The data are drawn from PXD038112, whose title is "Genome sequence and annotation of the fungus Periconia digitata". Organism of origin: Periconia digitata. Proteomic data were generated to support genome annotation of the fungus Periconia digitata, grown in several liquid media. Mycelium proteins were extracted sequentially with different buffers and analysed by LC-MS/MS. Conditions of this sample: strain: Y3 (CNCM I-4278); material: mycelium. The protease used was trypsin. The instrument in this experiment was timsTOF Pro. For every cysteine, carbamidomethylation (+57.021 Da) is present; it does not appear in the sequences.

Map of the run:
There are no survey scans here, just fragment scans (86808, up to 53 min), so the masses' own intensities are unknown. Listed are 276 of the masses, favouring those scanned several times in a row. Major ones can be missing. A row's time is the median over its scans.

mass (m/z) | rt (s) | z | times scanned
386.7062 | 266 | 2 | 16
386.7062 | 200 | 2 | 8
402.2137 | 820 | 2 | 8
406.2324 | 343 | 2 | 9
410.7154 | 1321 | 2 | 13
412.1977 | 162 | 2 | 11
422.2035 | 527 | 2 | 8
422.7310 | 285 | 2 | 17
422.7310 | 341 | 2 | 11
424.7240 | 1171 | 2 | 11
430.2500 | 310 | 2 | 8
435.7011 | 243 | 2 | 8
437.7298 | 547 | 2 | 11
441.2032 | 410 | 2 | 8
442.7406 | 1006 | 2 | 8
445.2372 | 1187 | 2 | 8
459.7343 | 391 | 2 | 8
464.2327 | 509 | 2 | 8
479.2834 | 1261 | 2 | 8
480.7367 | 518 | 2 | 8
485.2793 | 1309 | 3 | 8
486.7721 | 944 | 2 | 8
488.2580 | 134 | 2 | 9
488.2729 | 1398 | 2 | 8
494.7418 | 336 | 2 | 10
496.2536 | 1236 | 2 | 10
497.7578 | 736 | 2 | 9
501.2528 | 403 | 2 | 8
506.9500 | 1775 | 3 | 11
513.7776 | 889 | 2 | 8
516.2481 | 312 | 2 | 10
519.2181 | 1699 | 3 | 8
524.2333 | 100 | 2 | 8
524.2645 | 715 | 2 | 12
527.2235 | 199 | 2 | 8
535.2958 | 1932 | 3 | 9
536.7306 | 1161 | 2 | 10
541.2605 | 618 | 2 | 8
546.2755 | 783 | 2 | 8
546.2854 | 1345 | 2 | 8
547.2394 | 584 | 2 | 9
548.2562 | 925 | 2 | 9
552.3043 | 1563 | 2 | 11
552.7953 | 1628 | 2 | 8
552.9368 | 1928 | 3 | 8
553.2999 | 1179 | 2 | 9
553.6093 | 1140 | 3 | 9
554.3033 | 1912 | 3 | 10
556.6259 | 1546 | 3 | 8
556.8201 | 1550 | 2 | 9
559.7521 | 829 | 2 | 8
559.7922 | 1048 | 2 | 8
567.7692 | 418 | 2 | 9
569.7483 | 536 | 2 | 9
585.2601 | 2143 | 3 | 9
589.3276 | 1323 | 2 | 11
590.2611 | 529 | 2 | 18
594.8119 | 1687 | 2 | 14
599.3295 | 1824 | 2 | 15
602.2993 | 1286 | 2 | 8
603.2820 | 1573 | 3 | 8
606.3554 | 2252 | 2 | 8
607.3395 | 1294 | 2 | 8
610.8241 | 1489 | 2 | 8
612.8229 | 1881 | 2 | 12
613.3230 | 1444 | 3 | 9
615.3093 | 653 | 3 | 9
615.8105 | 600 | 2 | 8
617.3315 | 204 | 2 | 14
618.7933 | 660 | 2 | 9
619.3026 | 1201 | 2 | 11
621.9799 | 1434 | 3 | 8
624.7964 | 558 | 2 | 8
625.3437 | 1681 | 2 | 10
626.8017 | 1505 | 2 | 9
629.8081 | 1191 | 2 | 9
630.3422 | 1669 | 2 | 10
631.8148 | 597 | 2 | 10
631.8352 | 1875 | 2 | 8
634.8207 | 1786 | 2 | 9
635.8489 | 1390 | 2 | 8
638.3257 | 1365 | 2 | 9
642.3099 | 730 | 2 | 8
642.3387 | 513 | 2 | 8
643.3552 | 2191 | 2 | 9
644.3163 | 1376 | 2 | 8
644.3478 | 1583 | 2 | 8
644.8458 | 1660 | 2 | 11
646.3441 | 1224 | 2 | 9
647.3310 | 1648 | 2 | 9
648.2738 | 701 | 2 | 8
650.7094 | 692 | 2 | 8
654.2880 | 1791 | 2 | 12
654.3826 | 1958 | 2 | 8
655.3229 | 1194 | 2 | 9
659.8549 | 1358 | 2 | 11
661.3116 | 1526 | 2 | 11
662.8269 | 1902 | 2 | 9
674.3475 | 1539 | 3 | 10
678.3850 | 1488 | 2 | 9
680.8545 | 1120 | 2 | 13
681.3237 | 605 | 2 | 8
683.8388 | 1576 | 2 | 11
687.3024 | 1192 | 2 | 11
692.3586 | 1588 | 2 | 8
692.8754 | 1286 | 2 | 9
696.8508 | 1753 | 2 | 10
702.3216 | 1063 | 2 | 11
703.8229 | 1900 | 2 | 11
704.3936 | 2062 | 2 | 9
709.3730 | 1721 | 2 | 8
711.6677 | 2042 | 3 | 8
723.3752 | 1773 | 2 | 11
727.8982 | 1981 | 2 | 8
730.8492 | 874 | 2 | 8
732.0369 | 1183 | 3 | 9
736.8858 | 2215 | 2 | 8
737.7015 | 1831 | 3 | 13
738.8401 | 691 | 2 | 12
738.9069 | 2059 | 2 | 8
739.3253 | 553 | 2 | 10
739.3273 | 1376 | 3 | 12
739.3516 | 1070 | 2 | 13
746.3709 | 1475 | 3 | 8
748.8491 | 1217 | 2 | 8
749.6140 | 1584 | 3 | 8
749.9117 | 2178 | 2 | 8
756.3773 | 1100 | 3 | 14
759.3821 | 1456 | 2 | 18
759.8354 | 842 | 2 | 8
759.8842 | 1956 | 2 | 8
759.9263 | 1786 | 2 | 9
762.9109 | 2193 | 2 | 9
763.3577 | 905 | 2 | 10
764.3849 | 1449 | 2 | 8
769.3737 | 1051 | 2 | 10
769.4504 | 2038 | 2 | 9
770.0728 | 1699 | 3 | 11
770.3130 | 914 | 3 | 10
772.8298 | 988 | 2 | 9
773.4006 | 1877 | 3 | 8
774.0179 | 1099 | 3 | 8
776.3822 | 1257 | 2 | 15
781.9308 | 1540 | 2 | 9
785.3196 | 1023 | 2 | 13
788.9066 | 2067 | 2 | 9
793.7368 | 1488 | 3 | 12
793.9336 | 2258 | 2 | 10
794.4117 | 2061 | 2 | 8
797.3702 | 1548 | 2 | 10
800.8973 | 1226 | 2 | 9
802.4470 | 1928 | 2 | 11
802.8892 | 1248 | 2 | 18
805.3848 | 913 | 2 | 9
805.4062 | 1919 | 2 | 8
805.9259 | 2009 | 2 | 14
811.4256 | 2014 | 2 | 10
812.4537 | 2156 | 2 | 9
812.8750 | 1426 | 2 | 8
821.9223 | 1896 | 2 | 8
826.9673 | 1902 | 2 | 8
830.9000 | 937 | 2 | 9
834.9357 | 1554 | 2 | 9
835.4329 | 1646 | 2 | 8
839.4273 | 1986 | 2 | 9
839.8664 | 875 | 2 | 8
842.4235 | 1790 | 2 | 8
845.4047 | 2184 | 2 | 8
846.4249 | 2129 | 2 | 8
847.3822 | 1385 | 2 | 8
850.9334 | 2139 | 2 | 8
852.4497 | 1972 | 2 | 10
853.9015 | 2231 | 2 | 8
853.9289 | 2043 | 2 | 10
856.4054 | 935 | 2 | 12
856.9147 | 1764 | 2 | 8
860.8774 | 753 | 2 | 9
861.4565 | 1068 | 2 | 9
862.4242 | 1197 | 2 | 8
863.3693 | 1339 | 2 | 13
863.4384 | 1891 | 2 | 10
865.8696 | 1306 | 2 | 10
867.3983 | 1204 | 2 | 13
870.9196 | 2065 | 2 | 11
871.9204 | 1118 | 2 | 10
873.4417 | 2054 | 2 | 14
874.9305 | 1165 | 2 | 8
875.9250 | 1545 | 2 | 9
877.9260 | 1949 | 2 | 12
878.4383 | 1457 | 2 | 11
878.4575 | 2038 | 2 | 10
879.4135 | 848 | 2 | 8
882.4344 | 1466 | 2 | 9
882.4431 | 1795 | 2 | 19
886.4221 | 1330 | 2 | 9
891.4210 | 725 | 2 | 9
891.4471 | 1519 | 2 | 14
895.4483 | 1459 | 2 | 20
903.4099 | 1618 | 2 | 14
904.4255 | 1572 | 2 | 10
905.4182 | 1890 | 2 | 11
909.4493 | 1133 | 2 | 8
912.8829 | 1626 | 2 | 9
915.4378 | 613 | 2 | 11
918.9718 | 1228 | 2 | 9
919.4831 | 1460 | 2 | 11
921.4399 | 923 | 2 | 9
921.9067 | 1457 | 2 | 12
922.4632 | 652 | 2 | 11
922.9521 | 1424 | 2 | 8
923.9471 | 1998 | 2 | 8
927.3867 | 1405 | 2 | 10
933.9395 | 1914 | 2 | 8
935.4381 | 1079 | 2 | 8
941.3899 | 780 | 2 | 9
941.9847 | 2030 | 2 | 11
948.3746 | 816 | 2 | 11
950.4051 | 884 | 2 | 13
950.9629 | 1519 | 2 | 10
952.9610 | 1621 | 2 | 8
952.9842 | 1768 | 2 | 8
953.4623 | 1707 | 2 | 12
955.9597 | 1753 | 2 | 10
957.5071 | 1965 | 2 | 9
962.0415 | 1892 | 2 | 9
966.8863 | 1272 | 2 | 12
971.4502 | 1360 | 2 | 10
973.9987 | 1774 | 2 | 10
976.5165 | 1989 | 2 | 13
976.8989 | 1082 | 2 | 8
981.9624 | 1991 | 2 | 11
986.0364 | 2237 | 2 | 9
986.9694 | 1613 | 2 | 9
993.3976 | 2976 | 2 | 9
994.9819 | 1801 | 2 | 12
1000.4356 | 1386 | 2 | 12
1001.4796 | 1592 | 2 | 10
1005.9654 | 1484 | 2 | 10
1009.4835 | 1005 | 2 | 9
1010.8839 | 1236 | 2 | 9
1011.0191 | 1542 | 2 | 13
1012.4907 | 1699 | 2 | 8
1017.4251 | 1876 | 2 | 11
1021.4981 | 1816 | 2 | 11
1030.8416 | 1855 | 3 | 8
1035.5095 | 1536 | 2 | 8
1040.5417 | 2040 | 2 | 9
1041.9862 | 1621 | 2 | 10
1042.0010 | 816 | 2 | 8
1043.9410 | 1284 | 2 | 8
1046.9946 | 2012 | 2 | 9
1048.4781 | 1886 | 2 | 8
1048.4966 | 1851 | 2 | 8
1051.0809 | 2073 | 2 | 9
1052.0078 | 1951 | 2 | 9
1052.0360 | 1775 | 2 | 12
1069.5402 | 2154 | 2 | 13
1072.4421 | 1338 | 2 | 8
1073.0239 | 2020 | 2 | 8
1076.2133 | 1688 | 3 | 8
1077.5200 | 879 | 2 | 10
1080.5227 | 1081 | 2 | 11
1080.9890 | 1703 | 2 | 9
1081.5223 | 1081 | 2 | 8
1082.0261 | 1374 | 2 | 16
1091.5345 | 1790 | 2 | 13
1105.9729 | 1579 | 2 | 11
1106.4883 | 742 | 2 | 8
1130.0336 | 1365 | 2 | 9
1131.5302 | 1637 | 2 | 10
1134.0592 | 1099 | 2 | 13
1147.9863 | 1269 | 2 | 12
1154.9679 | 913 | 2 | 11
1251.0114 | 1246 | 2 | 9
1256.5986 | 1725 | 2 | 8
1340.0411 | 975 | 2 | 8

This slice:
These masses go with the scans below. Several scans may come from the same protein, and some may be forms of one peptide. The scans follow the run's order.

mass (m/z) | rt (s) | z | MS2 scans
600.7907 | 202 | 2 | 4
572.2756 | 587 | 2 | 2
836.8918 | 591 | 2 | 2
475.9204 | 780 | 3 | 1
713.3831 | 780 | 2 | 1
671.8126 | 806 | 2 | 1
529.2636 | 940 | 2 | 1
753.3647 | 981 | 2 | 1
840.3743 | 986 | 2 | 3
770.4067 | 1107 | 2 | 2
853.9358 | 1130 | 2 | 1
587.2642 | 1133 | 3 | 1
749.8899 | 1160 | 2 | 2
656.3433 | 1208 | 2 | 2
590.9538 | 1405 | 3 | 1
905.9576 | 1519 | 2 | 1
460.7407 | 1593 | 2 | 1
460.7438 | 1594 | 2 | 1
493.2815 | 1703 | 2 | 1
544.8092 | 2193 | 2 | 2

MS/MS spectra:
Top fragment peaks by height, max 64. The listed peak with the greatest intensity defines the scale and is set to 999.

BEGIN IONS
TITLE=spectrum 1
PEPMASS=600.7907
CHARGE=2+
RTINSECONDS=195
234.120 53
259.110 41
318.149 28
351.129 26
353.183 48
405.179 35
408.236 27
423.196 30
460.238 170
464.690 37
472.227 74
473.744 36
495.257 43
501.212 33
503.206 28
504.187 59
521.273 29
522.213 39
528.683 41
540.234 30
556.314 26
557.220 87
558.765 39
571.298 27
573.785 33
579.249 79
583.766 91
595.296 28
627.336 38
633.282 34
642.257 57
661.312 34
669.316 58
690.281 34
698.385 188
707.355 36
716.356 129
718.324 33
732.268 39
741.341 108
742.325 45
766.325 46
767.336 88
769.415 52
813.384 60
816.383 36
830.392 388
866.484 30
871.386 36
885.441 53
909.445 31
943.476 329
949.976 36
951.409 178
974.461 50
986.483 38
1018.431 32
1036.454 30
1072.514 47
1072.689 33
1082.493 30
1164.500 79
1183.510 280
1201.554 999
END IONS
First choice: EQINQQPSEK
Probability correct: 90%
From: non-specific serine/threonine protein kinase (PDIGIT_LOCUS1592, A0A9W4U540)
Annotated peaks: y4 (460.238) | y6 (716.356) | y7 (830.392) | y8 (943.476) | b6 (741.341) | y7-17 (813.384) | b3-18 (353.183) | b9-18 (1036.454)

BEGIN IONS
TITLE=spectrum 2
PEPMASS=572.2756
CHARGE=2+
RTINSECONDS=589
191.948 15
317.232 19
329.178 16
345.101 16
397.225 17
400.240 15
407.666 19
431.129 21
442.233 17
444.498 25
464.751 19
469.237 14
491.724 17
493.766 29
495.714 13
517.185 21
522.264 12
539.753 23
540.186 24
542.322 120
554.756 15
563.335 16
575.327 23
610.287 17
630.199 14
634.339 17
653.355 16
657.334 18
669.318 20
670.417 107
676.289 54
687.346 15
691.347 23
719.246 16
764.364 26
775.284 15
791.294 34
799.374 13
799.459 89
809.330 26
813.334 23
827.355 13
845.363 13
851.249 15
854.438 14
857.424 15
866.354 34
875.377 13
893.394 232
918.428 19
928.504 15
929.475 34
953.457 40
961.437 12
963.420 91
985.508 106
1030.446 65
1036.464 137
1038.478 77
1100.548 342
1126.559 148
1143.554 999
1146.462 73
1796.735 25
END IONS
First choice: LHEMVETER
Probability correct: 40%
Alternatives: other, probability 60%
From: non-specific serine/threonine protein kinase (PDIGIT_LOCUS1592, A0A9W4U540), if the peptide is right
Annotated peaks: y6 (764.364) | y7 (893.394) | y8 (1030.446) | y7-18 (875.377) | prec (1143.554)

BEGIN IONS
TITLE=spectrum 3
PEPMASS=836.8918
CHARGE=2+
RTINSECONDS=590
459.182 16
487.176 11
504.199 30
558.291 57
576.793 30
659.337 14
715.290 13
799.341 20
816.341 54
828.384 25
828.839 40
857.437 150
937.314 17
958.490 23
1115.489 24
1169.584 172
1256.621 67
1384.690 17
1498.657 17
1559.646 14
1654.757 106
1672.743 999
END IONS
First choice: SSNGASPNTPTTPQSAR
Probability correct: 99%
From: non-specific serine/threonine protein kinase (PDIGIT_LOCUS1592, A0A9W4U540)
Annotated peaks: y5 (558.291) | y6 (659.337) | y8 (857.437) | y9 (958.490) | y11 (1169.584) | y12 (1256.621) | y14 (1384.690) | b6 (504.199) | b8 (715.290) | b9 (816.341) | b12 (1115.489) | b16 (1498.657) | y11-17^2 (576.793) | b6-17 (487.176) | prec-17^2 (828.384)

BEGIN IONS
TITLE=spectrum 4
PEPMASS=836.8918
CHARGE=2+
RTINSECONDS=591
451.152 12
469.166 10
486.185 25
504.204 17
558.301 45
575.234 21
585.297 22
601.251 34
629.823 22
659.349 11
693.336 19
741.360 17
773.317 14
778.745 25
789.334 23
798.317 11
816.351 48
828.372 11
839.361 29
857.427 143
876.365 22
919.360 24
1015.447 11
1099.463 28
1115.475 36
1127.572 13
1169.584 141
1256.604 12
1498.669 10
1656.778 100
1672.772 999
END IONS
Same precursor as scan 3 and at about the same time. The peaks in common include scan 3's b6, b9, b12, b16, y5, y6, y11 and y12.
First choice: SSNGASPNTPTTPQSAR
Probability correct: 90%
From: non-specific serine/threonine protein kinase (PDIGIT_LOCUS1592, A0A9W4U540)
Annotated peaks: y5 (558.301) | y6 (659.349) | y11 (1169.584) | y11^2 (585.297) | y12 (1256.604) | b6 (504.204) | b7 (601.251) | b9 (816.351) | b12 (1115.475) | b16 (1498.669) | y15-17^2 (741.360) | b6-18 (486.185) | prec-17^2 (828.372) | prec (1672.772)

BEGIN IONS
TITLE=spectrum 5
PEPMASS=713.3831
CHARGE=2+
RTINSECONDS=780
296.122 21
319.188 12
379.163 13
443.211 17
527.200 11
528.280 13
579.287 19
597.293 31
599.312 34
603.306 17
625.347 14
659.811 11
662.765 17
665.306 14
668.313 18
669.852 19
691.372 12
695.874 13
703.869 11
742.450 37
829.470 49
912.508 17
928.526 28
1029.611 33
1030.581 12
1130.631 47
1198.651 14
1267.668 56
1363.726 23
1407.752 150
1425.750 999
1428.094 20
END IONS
First choice: ASHTTVSPVGGLTAK
Probability correct: 90%
From: non-specific serine/threonine protein kinase (PDIGIT_LOCUS1592, A0A9W4U540)
Annotated peaks: y9 (829.470) | y12 (1130.631) | b6 (597.293) | y13-18^2 (625.347) | b6-18 (579.287) | prec (1425.750)

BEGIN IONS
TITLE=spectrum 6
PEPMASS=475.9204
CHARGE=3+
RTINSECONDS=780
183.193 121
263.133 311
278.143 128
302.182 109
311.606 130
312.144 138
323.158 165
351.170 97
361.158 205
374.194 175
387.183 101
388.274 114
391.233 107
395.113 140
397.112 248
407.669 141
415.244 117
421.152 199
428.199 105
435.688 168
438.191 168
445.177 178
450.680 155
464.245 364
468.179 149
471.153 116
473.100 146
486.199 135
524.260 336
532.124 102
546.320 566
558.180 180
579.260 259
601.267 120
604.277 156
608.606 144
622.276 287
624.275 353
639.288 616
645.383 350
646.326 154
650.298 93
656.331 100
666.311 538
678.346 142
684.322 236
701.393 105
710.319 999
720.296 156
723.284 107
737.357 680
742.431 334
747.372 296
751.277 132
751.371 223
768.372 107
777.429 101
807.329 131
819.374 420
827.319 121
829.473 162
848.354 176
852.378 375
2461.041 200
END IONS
First choice: ASHTTVSPVGGLTAK
Probability correct: 90%
From: non-specific serine/threonine protein kinase (PDIGIT_LOCUS1592, A0A9W4U540)
Annotated peaks: y6 (546.320) | y7 (645.383) | y8 (742.431) | y9 (829.473) | y9^2 (415.244) | b7 (684.322) | b7-18 (666.311) | a7 (656.331)

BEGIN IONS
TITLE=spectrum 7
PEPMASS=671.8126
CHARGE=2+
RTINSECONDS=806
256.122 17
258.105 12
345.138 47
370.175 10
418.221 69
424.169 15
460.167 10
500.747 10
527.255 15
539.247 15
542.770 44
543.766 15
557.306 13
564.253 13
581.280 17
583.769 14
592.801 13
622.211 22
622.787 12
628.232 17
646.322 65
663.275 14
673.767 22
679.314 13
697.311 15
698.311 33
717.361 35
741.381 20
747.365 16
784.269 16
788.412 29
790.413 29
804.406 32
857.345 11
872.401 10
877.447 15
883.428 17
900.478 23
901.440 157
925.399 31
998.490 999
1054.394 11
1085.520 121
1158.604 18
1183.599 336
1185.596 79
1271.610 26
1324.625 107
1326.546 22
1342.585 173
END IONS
First choice: GEASPPSAPMPSSK
Probability correct: 99%
From: non-specific serine/threonine protein kinase (PDIGIT_LOCUS1592, A0A9W4U540)
Annotated peaks: y4 (418.221) | y6 (646.322) | y7 (717.361) | y8 (804.406) | y9 (901.440) | y10 (998.490) | y11 (1085.520) | b3 (258.105) | b4 (345.138) | b6 (539.247) | b8 (697.311) | b10 (925.399) | y9-18 (883.428) | b8-18 (679.314)

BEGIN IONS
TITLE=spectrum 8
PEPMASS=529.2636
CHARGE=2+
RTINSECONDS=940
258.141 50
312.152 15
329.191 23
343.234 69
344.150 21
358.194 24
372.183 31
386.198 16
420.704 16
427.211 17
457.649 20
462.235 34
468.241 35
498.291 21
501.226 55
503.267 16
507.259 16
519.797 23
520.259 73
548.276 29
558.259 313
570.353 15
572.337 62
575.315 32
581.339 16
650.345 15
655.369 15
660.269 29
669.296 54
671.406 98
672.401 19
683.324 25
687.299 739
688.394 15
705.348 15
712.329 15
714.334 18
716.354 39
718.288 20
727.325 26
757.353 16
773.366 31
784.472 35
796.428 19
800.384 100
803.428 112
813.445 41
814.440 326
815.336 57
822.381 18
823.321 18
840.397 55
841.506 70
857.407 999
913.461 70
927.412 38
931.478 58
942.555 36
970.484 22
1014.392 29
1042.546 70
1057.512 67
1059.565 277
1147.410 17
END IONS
First choice: SLGLEGGDGPR
Probability correct: 99%
From: non-specific serine/threonine protein kinase (PDIGIT_LOCUS1592, A0A9W4U540)
Annotated peaks: y3 (329.191) | y6 (558.259) | y7 (687.299) | y7^2 (344.150) | y8 (800.384) | y9 (857.407) | y10 (970.484) | b3 (258.141) | y7-18 (669.296) | prec-18^2 (520.259) | prec (1057.512)

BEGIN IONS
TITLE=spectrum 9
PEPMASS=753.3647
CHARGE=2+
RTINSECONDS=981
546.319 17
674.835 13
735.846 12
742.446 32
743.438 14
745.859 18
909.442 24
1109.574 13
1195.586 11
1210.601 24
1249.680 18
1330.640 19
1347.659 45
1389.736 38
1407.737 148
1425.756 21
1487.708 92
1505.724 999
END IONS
Compared with scan 6, this peptide measures about 79.98 Da heavier. Recurring here: scan 6's y6 and y8. Moved by the same mass: that scan's y9 to 909.442.
First choice: ASHTTVS[Phospho]PVGGLTAK
Probability correct: 85%
Alternatives: other, probability 15%
From: non-specific serine/threonine protein kinase (PDIGIT_LOCUS1592, A0A9W4U540)
Annotated peaks: y6 (546.319) | y8 (742.446) | y9 (909.442) | y11 (1109.574) | y12 (1210.601) | y13 (1347.659) | y13-98 (1249.680) | y13-17 (1330.640) | prec (1505.724)

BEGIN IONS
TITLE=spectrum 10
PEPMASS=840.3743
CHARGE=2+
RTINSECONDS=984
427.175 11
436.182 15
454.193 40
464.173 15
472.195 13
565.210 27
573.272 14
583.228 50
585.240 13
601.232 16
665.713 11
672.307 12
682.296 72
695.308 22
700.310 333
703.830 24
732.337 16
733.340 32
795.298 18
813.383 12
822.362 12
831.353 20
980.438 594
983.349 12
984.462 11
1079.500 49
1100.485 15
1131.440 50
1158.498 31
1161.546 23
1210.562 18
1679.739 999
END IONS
First choice: ESGPTEVPSTDGYNAR
Probability correct: 90%
From: non-specific serine/threonine protein kinase (PDIGIT_LOCUS1592, A0A9W4U540)
Annotated peaks: y6 (695.308) | y9 (980.438) | y10 (1079.500) | y13^2 (703.830) | y14^2 (732.337) | b5 (472.195) | b6 (601.232) | b7 (700.310) | b11 (1100.485) | b5-18 (454.193) | b6-18 (583.228) | b7-18 (682.296) | prec-18^2 (831.353) | prec (1679.739)

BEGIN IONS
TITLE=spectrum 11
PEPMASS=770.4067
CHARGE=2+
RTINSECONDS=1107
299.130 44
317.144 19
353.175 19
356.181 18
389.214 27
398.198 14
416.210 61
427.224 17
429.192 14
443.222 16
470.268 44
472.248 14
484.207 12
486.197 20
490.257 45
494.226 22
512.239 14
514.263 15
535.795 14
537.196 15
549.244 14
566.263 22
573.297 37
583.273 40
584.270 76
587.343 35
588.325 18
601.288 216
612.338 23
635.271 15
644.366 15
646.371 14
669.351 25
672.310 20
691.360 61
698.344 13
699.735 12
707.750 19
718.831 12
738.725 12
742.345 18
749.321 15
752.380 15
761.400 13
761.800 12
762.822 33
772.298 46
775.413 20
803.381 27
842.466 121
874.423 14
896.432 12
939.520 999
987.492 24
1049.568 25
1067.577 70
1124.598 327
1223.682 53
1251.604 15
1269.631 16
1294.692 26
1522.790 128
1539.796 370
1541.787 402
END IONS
First choice: SASAVGQPPTGTTLPR
Probability correct: 99%
From: non-specific serine/threonine protein kinase (PDIGIT_LOCUS1592, A0A9W4U540)
Annotated peaks: y5 (587.343) | y6 (644.366) | y8 (842.466) | y9 (939.520) | y9^2 (470.268) | y10 (1067.577) | y11 (1124.598) | y12 (1223.682) | y12^2 (612.338) | y13 (1294.692) | y14^2 (691.360) | b4 (317.144) | b5 (416.210) | b7 (601.288) | b8 (698.344) | b10 (896.432) | y10-18 (1049.568) | b4-18 (299.130) | b5-18 (398.198) | b7-18 (583.273) | b7-17 (584.270) | b14-17 (1251.604) | a7 (573.297) | prec-18^2 (761.400) | prec (1539.796)

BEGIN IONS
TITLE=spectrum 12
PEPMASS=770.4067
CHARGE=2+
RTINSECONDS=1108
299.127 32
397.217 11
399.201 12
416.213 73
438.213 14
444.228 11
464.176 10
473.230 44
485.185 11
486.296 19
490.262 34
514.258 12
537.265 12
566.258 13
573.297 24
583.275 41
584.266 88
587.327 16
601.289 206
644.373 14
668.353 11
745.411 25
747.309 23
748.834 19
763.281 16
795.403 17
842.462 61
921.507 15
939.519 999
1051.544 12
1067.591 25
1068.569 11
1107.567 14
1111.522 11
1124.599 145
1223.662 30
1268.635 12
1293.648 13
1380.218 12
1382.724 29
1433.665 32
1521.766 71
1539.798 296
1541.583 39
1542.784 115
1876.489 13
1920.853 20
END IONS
Same precursor as scan 11 and at about the same time. The peaks in common include scan 11's b5, b7, y6, y8, y9, y10, y11 and y12.
First choice: SASAVGQPPTGTTLPR
Probability correct: 99%
From: non-specific serine/threonine protein kinase (PDIGIT_LOCUS1592, A0A9W4U540)
Annotated peaks: y4 (486.296) | y6 (644.373) | y7 (745.411) | y8 (842.462) | y9 (939.519) | y10 (1067.591) | y11 (1124.599) | y12 (1223.662) | b5 (416.213) | b6 (473.230) | b7 (601.289) | b9 (795.403) | b14 (1268.635) | y9-18 (921.507) | y11-17 (1107.567) | b4-18 (299.127) | b7-18 (583.275) | b7-17 (584.266) | a7 (573.297) | prec (1539.798)

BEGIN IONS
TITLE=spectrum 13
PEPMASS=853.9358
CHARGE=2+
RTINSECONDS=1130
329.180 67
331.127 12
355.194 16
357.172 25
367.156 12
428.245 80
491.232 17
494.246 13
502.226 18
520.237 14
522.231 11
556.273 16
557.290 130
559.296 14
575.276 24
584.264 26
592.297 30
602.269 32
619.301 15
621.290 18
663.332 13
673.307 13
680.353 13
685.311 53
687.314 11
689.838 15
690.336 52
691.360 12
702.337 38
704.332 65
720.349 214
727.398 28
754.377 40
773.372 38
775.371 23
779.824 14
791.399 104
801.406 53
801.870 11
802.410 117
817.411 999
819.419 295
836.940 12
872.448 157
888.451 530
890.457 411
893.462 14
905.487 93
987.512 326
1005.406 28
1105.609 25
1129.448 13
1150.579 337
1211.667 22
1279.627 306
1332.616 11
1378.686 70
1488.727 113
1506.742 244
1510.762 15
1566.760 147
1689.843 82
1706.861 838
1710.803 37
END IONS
First choice: TVQVEYVAPQSQTTR
Probability correct: 99%
From: non-specific serine/threonine protein kinase (PDIGIT_LOCUS1592, A0A9W4U540)
Annotated peaks: y5 (592.297) | y7 (817.411) | y8 (888.451) | y10 (1150.579) | y11 (1279.627) | y12 (1378.686) | y12^2 (689.838) | y13 (1506.742) | b3 (329.180) | b4 (428.245) | b5 (557.290) | b6 (720.349) | b7 (819.419) | b8 (890.457) | b9 (987.512) | y5-17 (575.276) | y13-18 (1488.727) | b6-18 (702.337) | b7-18 (801.406) | b8-18 (872.448) | prec (1706.861) | internal QVE (357.172) | internal QVEY (520.237)

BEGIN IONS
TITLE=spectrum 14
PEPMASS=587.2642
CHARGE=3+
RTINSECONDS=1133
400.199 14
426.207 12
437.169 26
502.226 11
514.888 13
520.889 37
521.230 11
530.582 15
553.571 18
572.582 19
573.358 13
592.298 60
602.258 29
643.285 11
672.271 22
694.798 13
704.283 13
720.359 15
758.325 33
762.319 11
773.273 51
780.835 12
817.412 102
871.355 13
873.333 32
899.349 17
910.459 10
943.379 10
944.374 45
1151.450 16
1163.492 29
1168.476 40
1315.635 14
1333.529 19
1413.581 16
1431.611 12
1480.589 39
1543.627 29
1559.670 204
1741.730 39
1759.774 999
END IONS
First choice: TVQVEYVAPQSQTTR and an iron(III) ion in place of three protons (+52.911 Da), position not fixed by the fragments
Probability correct: 40%
Alternatives: other, probability 60%
From: non-specific serine/threonine protein kinase (PDIGIT_LOCUS1592, A0A9W4U540), if the peptide is right
Annotated peaks: y5 (592.298) | y6 (720.359) | y7 (817.412) | y12 (1431.611) | y13 (1559.670) | b6 (773.273) | b8 (943.379) | b10 (1168.476) | y7-18^2 (400.199) | y12-18 (1413.581) | b10-17 (1151.450) | prec (1759.774)

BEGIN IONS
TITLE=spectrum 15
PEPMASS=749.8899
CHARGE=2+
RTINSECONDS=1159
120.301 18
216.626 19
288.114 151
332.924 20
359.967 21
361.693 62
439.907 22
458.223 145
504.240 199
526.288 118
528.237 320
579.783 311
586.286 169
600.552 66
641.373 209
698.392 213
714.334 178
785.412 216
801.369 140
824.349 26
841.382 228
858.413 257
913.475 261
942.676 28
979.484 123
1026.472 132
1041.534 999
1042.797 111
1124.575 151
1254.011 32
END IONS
First choice: [Acetyl]-SSAAVQQSGPAIANR
Probability correct: 90%
From: non-specific serine/threonine protein kinase (PDIGIT_LOCUS1592, A0A9W4U540)
Annotated peaks: y6 (641.373) | y7 (698.392) | y8 (785.412) | y9 (913.475) | y10 (1041.534) | b3 (288.114) | b5 (458.223) | b6 (586.286) | b7 (714.334) | b8 (801.369) | b11 (1026.472) | b9-17 (841.382)

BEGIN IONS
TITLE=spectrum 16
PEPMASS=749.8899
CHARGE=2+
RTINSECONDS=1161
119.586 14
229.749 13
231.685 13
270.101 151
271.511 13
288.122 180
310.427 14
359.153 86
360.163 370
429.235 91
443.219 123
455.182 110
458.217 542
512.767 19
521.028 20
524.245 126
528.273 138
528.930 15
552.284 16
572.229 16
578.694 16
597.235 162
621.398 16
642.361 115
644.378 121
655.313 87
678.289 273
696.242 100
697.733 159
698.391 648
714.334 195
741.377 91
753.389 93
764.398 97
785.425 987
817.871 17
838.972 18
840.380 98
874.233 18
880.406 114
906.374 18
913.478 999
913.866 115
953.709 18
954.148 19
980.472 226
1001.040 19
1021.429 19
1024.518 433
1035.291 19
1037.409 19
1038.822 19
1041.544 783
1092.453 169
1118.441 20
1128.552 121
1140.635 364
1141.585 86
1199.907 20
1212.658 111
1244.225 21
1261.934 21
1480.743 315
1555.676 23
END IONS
The same precursor as scan 15 and at about the same time. Shared peaks include that scan's b3, b5, b7, y7, y8, y9 and y10.
First choice: [Acetyl]-SSAAVQQSGPAIANR
Probability correct: 90%
From: non-specific serine/threonine protein kinase (PDIGIT_LOCUS1592, A0A9W4U540)
Annotated peaks: y7 (698.391) | y8 (785.425) | y9 (913.478) | y10 (1041.544) | b3 (288.122) | b4 (359.153) | b5 (458.217) | b7 (714.334) | y10-17 (1024.518) | y10-17^2 (512.767) | b9-18 (840.380) | prec-17^2 (741.377) | internal VQQS (443.219)

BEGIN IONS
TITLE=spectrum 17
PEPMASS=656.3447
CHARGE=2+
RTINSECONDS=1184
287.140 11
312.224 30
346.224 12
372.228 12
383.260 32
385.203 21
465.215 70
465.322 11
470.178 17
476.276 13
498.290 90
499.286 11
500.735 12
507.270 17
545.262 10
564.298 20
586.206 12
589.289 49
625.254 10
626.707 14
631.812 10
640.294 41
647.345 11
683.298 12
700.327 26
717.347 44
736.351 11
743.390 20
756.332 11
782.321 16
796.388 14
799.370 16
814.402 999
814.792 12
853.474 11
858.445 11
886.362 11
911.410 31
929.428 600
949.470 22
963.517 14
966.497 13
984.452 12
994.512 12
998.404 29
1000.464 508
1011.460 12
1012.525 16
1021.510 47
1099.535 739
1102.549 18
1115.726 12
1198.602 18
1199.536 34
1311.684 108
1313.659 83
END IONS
First choice: IVVADPQEDVAR
Probability correct: 99%
From: non-specific serine/threonine protein kinase (PDIGIT_LOCUS1592, A0A9W4U540)
Annotated peaks: y5 (589.289) | y6 (717.347) | y7 (814.402) | y8 (929.428) | y8^2 (465.215) | y9 (1000.464) | y9^2 (500.735) | y10 (1099.535) | y11 (1198.602) | b3 (312.224) | b4 (383.260) | b5 (498.290) | y6-17 (700.327) | y7-18 (796.388) | y8-18 (911.410) | b9-18 (949.470) | prec-18^2 (647.345) | prec (1311.684) | internal VVAD (385.203) | internal PQEDVA (640.294)

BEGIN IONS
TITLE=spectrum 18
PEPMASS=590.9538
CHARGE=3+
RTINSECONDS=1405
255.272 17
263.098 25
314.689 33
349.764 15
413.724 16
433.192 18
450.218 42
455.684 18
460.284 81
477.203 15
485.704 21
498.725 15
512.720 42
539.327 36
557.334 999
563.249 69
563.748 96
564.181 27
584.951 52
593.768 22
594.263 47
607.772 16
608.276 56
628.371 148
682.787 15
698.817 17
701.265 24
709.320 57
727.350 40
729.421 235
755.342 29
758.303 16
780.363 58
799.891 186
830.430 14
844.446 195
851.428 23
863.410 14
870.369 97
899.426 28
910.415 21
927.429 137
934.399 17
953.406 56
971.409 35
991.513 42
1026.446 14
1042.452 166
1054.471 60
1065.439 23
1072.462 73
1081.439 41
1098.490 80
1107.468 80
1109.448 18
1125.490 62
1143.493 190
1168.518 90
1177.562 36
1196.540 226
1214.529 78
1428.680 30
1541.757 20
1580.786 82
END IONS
First choice: ATGLNHDAFDTAPTLAR
Probability correct: 99%
From: non-specific serine/threonine protein kinase (PDIGIT_LOCUS1592, A0A9W4U540)
Annotated peaks: y4 (460.284) | y5 (557.334) | y6 (628.371) | y6^2 (314.689) | y7 (729.421) | y8 (844.446) | y9 (991.513) | y11 (1177.562) | y13 (1428.680) | y14 (1541.757) | y15^2 (799.891) | b7 (709.320) | b8 (780.363) | b9 (927.429) | b10 (1042.452) | b11 (1143.493) | b12 (1214.529) | b12^2 (607.772) | y5-18 (539.327) | y8-18^2 (413.724) | y15-18 (1580.786) | b10-18^2 (512.720) | b11-18 (1125.490) | b11-18^2 (563.249) | b11-17^2 (563.748) | b12-18 (1196.540) | a9 (899.426) | prec-18^3 (584.951) | internal FD (263.098)

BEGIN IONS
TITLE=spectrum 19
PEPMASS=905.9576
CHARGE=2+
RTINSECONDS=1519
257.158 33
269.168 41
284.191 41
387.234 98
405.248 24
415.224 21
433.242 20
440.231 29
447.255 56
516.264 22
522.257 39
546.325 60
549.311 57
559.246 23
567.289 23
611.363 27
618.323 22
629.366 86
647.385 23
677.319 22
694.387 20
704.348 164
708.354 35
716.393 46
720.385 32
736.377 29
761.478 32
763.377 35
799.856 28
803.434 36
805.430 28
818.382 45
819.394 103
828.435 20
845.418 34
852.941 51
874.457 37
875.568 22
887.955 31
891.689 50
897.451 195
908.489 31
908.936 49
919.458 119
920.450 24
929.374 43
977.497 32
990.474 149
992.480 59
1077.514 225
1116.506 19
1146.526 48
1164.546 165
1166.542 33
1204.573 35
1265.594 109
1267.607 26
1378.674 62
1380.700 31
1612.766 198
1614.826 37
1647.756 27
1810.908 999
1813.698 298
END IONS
First choice: VVSFITSSATNSNDIQK
Probability correct: 99%
From: non-specific serine/threonine protein kinase (PDIGIT_LOCUS1592, A0A9W4U540)
Annotated peaks: y6 (704.348) | y8 (919.458) | y9 (990.474) | y10 (1077.514) | y11 (1164.546) | y12 (1265.594) | y13 (1378.674) | y14^2 (763.377) | y15 (1612.766) | b4 (433.242) | b5 (546.325) | y2-18 (257.158) | y11-18 (1146.526) | b6-18 (629.366) | b7-18 (716.393) | b8-18 (803.434) | b9-18 (874.457) | b16-17 (1647.756) | a4 (405.248) | prec-17^2 (897.451) | prec (1810.908) | internal VSFI (447.255)

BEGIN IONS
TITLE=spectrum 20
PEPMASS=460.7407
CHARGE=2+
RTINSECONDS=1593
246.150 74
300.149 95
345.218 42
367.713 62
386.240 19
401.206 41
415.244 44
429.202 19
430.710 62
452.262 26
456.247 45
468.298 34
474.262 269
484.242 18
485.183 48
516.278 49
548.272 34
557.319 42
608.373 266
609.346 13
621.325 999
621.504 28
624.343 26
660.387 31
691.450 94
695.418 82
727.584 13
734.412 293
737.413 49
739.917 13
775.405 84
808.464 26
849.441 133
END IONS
First choice: ADLFEVAR
Probability correct: 99%
From: non-specific serine/threonine protein kinase (PDIGIT_LOCUS1592, A0A9W4U540)
Annotated peaks: y2 (246.150) | y3 (345.218) | y4 (474.262) | y5 (621.325) | y6 (734.412) | y6^2 (367.713) | y7 (849.441) | b3 (300.149) | y4-18 (456.247) | b4-18 (429.202)

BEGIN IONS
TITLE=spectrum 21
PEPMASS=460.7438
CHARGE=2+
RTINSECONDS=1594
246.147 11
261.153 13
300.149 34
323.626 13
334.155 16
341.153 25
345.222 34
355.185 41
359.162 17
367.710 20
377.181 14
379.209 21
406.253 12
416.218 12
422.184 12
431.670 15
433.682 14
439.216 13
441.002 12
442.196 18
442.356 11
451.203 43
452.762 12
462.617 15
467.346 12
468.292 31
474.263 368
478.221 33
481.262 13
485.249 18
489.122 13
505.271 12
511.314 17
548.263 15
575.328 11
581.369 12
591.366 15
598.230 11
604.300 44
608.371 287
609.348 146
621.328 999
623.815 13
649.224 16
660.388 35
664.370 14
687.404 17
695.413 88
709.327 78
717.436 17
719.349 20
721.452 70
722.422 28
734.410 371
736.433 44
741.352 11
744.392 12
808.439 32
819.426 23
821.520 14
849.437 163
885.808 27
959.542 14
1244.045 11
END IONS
The same precursor as scan 20 and at about the same time. Recurring here: that scan's b3, y3, y4, y5, y6, y6^2 and y7.
First choice: ADLFEVAR
Probability correct: 99%
From: non-specific serine/threonine protein kinase (PDIGIT_LOCUS1592, A0A9W4U540)
Annotated peaks: y3 (345.222) | y4 (474.263) | y5 (621.328) | y6 (734.410) | y6^2 (367.710) | y7 (849.437) | b3 (300.149) | y5-17 (604.300) | y7-18^2 (416.218)

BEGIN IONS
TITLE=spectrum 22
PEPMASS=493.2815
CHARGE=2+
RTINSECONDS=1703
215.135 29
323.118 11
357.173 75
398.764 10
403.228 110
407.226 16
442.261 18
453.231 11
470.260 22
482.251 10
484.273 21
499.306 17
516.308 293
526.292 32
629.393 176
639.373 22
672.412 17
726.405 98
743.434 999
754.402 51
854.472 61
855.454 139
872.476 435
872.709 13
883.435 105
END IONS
First choice: LENLLLDR
Probability correct: 99%
From: non-specific serine/threonine protein kinase (PDIGIT_LOCUS1592, A0A9W4U540)
Annotated peaks: y3 (403.228) | y4 (516.308) | y5 (629.393) | y6 (743.434) | y7 (872.476) | b3 (357.173) | b4 (470.260) | y6-17 (726.405) | y7-18 (854.472) | y7-17 (855.454) | b4-17 (453.231) | a2 (215.135) | a4 (442.261) | prec-18^2 (484.273)

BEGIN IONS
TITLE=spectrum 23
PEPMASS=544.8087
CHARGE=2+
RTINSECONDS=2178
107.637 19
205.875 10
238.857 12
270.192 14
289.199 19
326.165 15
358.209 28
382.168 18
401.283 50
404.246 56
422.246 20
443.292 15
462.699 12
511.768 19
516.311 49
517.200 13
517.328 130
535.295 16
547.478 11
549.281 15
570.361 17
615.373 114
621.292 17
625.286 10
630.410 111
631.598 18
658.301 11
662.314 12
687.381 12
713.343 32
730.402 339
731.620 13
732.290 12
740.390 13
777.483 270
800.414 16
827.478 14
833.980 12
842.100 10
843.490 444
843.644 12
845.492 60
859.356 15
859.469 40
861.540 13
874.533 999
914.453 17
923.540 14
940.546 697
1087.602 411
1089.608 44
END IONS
First choice: DVPFILVGTK
Probability correct: 65%
Alternatives: other, probability 35%
From: Uncharacterized protein (PDIGIT_LOCUS10220, A0A9W4UM09), if the peptide is right
Annotated peaks: y4 (404.246) | y5 (517.328) | y6 (630.410) | y7 (777.483) | y8 (874.533) | internal PFI (358.209) | internal PFILV (570.361)

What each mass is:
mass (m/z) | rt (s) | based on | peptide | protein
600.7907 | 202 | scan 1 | EQINQQPSEK | non-specific serine/threonine protein kinase (A0A9W4U540)
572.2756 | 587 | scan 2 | LHEMVETER (only a guess) | non-specific serine/threonine protein kinase (A0A9W4U540), if the peptide is right
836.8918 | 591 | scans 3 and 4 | SSNGASPNTPTTPQSAR | non-specific serine/threonine protein kinase (A0A9W4U540)
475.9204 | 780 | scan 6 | ASHTTVSPVGGLTAK | non-specific serine/threonine protein kinase (A0A9W4U540)
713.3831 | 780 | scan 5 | ASHTTVSPVGGLTAK | non-specific serine/threonine protein kinase (A0A9W4U540)
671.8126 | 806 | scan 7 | GEASPPSAPMPSSK | non-specific serine/threonine protein kinase (A0A9W4U540)
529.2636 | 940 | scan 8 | SLGLEGGDGPR | non-specific serine/threonine protein kinase (A0A9W4U540)
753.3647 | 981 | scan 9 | ASHTTVS[Phospho]PVGGLTAK | non-specific serine/threonine protein kinase (A0A9W4U540)
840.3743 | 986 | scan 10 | ESGPTEVPSTDGYNAR | non-specific serine/threonine protein kinase (A0A9W4U540)
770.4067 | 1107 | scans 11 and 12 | SASAVGQPPTGTTLPR | non-specific serine/threonine protein kinase (A0A9W4U540)
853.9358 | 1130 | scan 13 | TVQVEYVAPQSQTTR | non-specific serine/threonine protein kinase (A0A9W4U540)
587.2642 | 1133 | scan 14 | TVQVEYVAPQSQTTR, carrying an iron(III) ion in place of three protons (+52.911 Da) at an undetermined site (only a guess) | non-specific serine/threonine protein kinase (A0A9W4U540), if the peptide is right
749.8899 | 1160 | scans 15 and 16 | [Acetyl]-SSAAVQQSGPAIANR | non-specific serine/threonine protein kinase (A0A9W4U540)
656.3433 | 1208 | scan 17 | IVVADPQEDVAR | non-specific serine/threonine protein kinase (A0A9W4U540)
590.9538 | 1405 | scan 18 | ATGLNHDAFDTAPTLAR | non-specific serine/threonine protein kinase (A0A9W4U540)
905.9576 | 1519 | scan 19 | VVSFITSSATNSNDIQK | non-specific serine/threonine protein kinase (A0A9W4U540)
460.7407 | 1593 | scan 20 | ADLFEVAR | non-specific serine/threonine protein kinase (A0A9W4U540)
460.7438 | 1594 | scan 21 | ADLFEVAR | non-specific serine/threonine protein kinase (A0A9W4U540)
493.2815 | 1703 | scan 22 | LENLLLDR | non-specific serine/threonine protein kinase (A0A9W4U540)
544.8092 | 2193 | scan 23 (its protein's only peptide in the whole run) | DVPFILVGTK (uncertain) | Uncharacterized protein (A0A9W4UM09), if the peptide is right (rests on one peptide)

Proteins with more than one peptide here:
- Scans 1, 3, 4, 5, 6, 7, 8, 9, 10, 11, 12, 13, 15, 16, 17, 18, 19, 20, 21 and 22: 14 peptides of non-specific serine/threonine protein kinase (PDIGIT_LOCUS1592, A0A9W4U540). These scans cover residues 2-16, 63-79, 168-183, 192-203, 388-395, 432-442, 542-549, 559-592, 602-616, 618-627, 638-666 and 671-686 of its 1045 residues. Scans 2 and 14 may belong here too.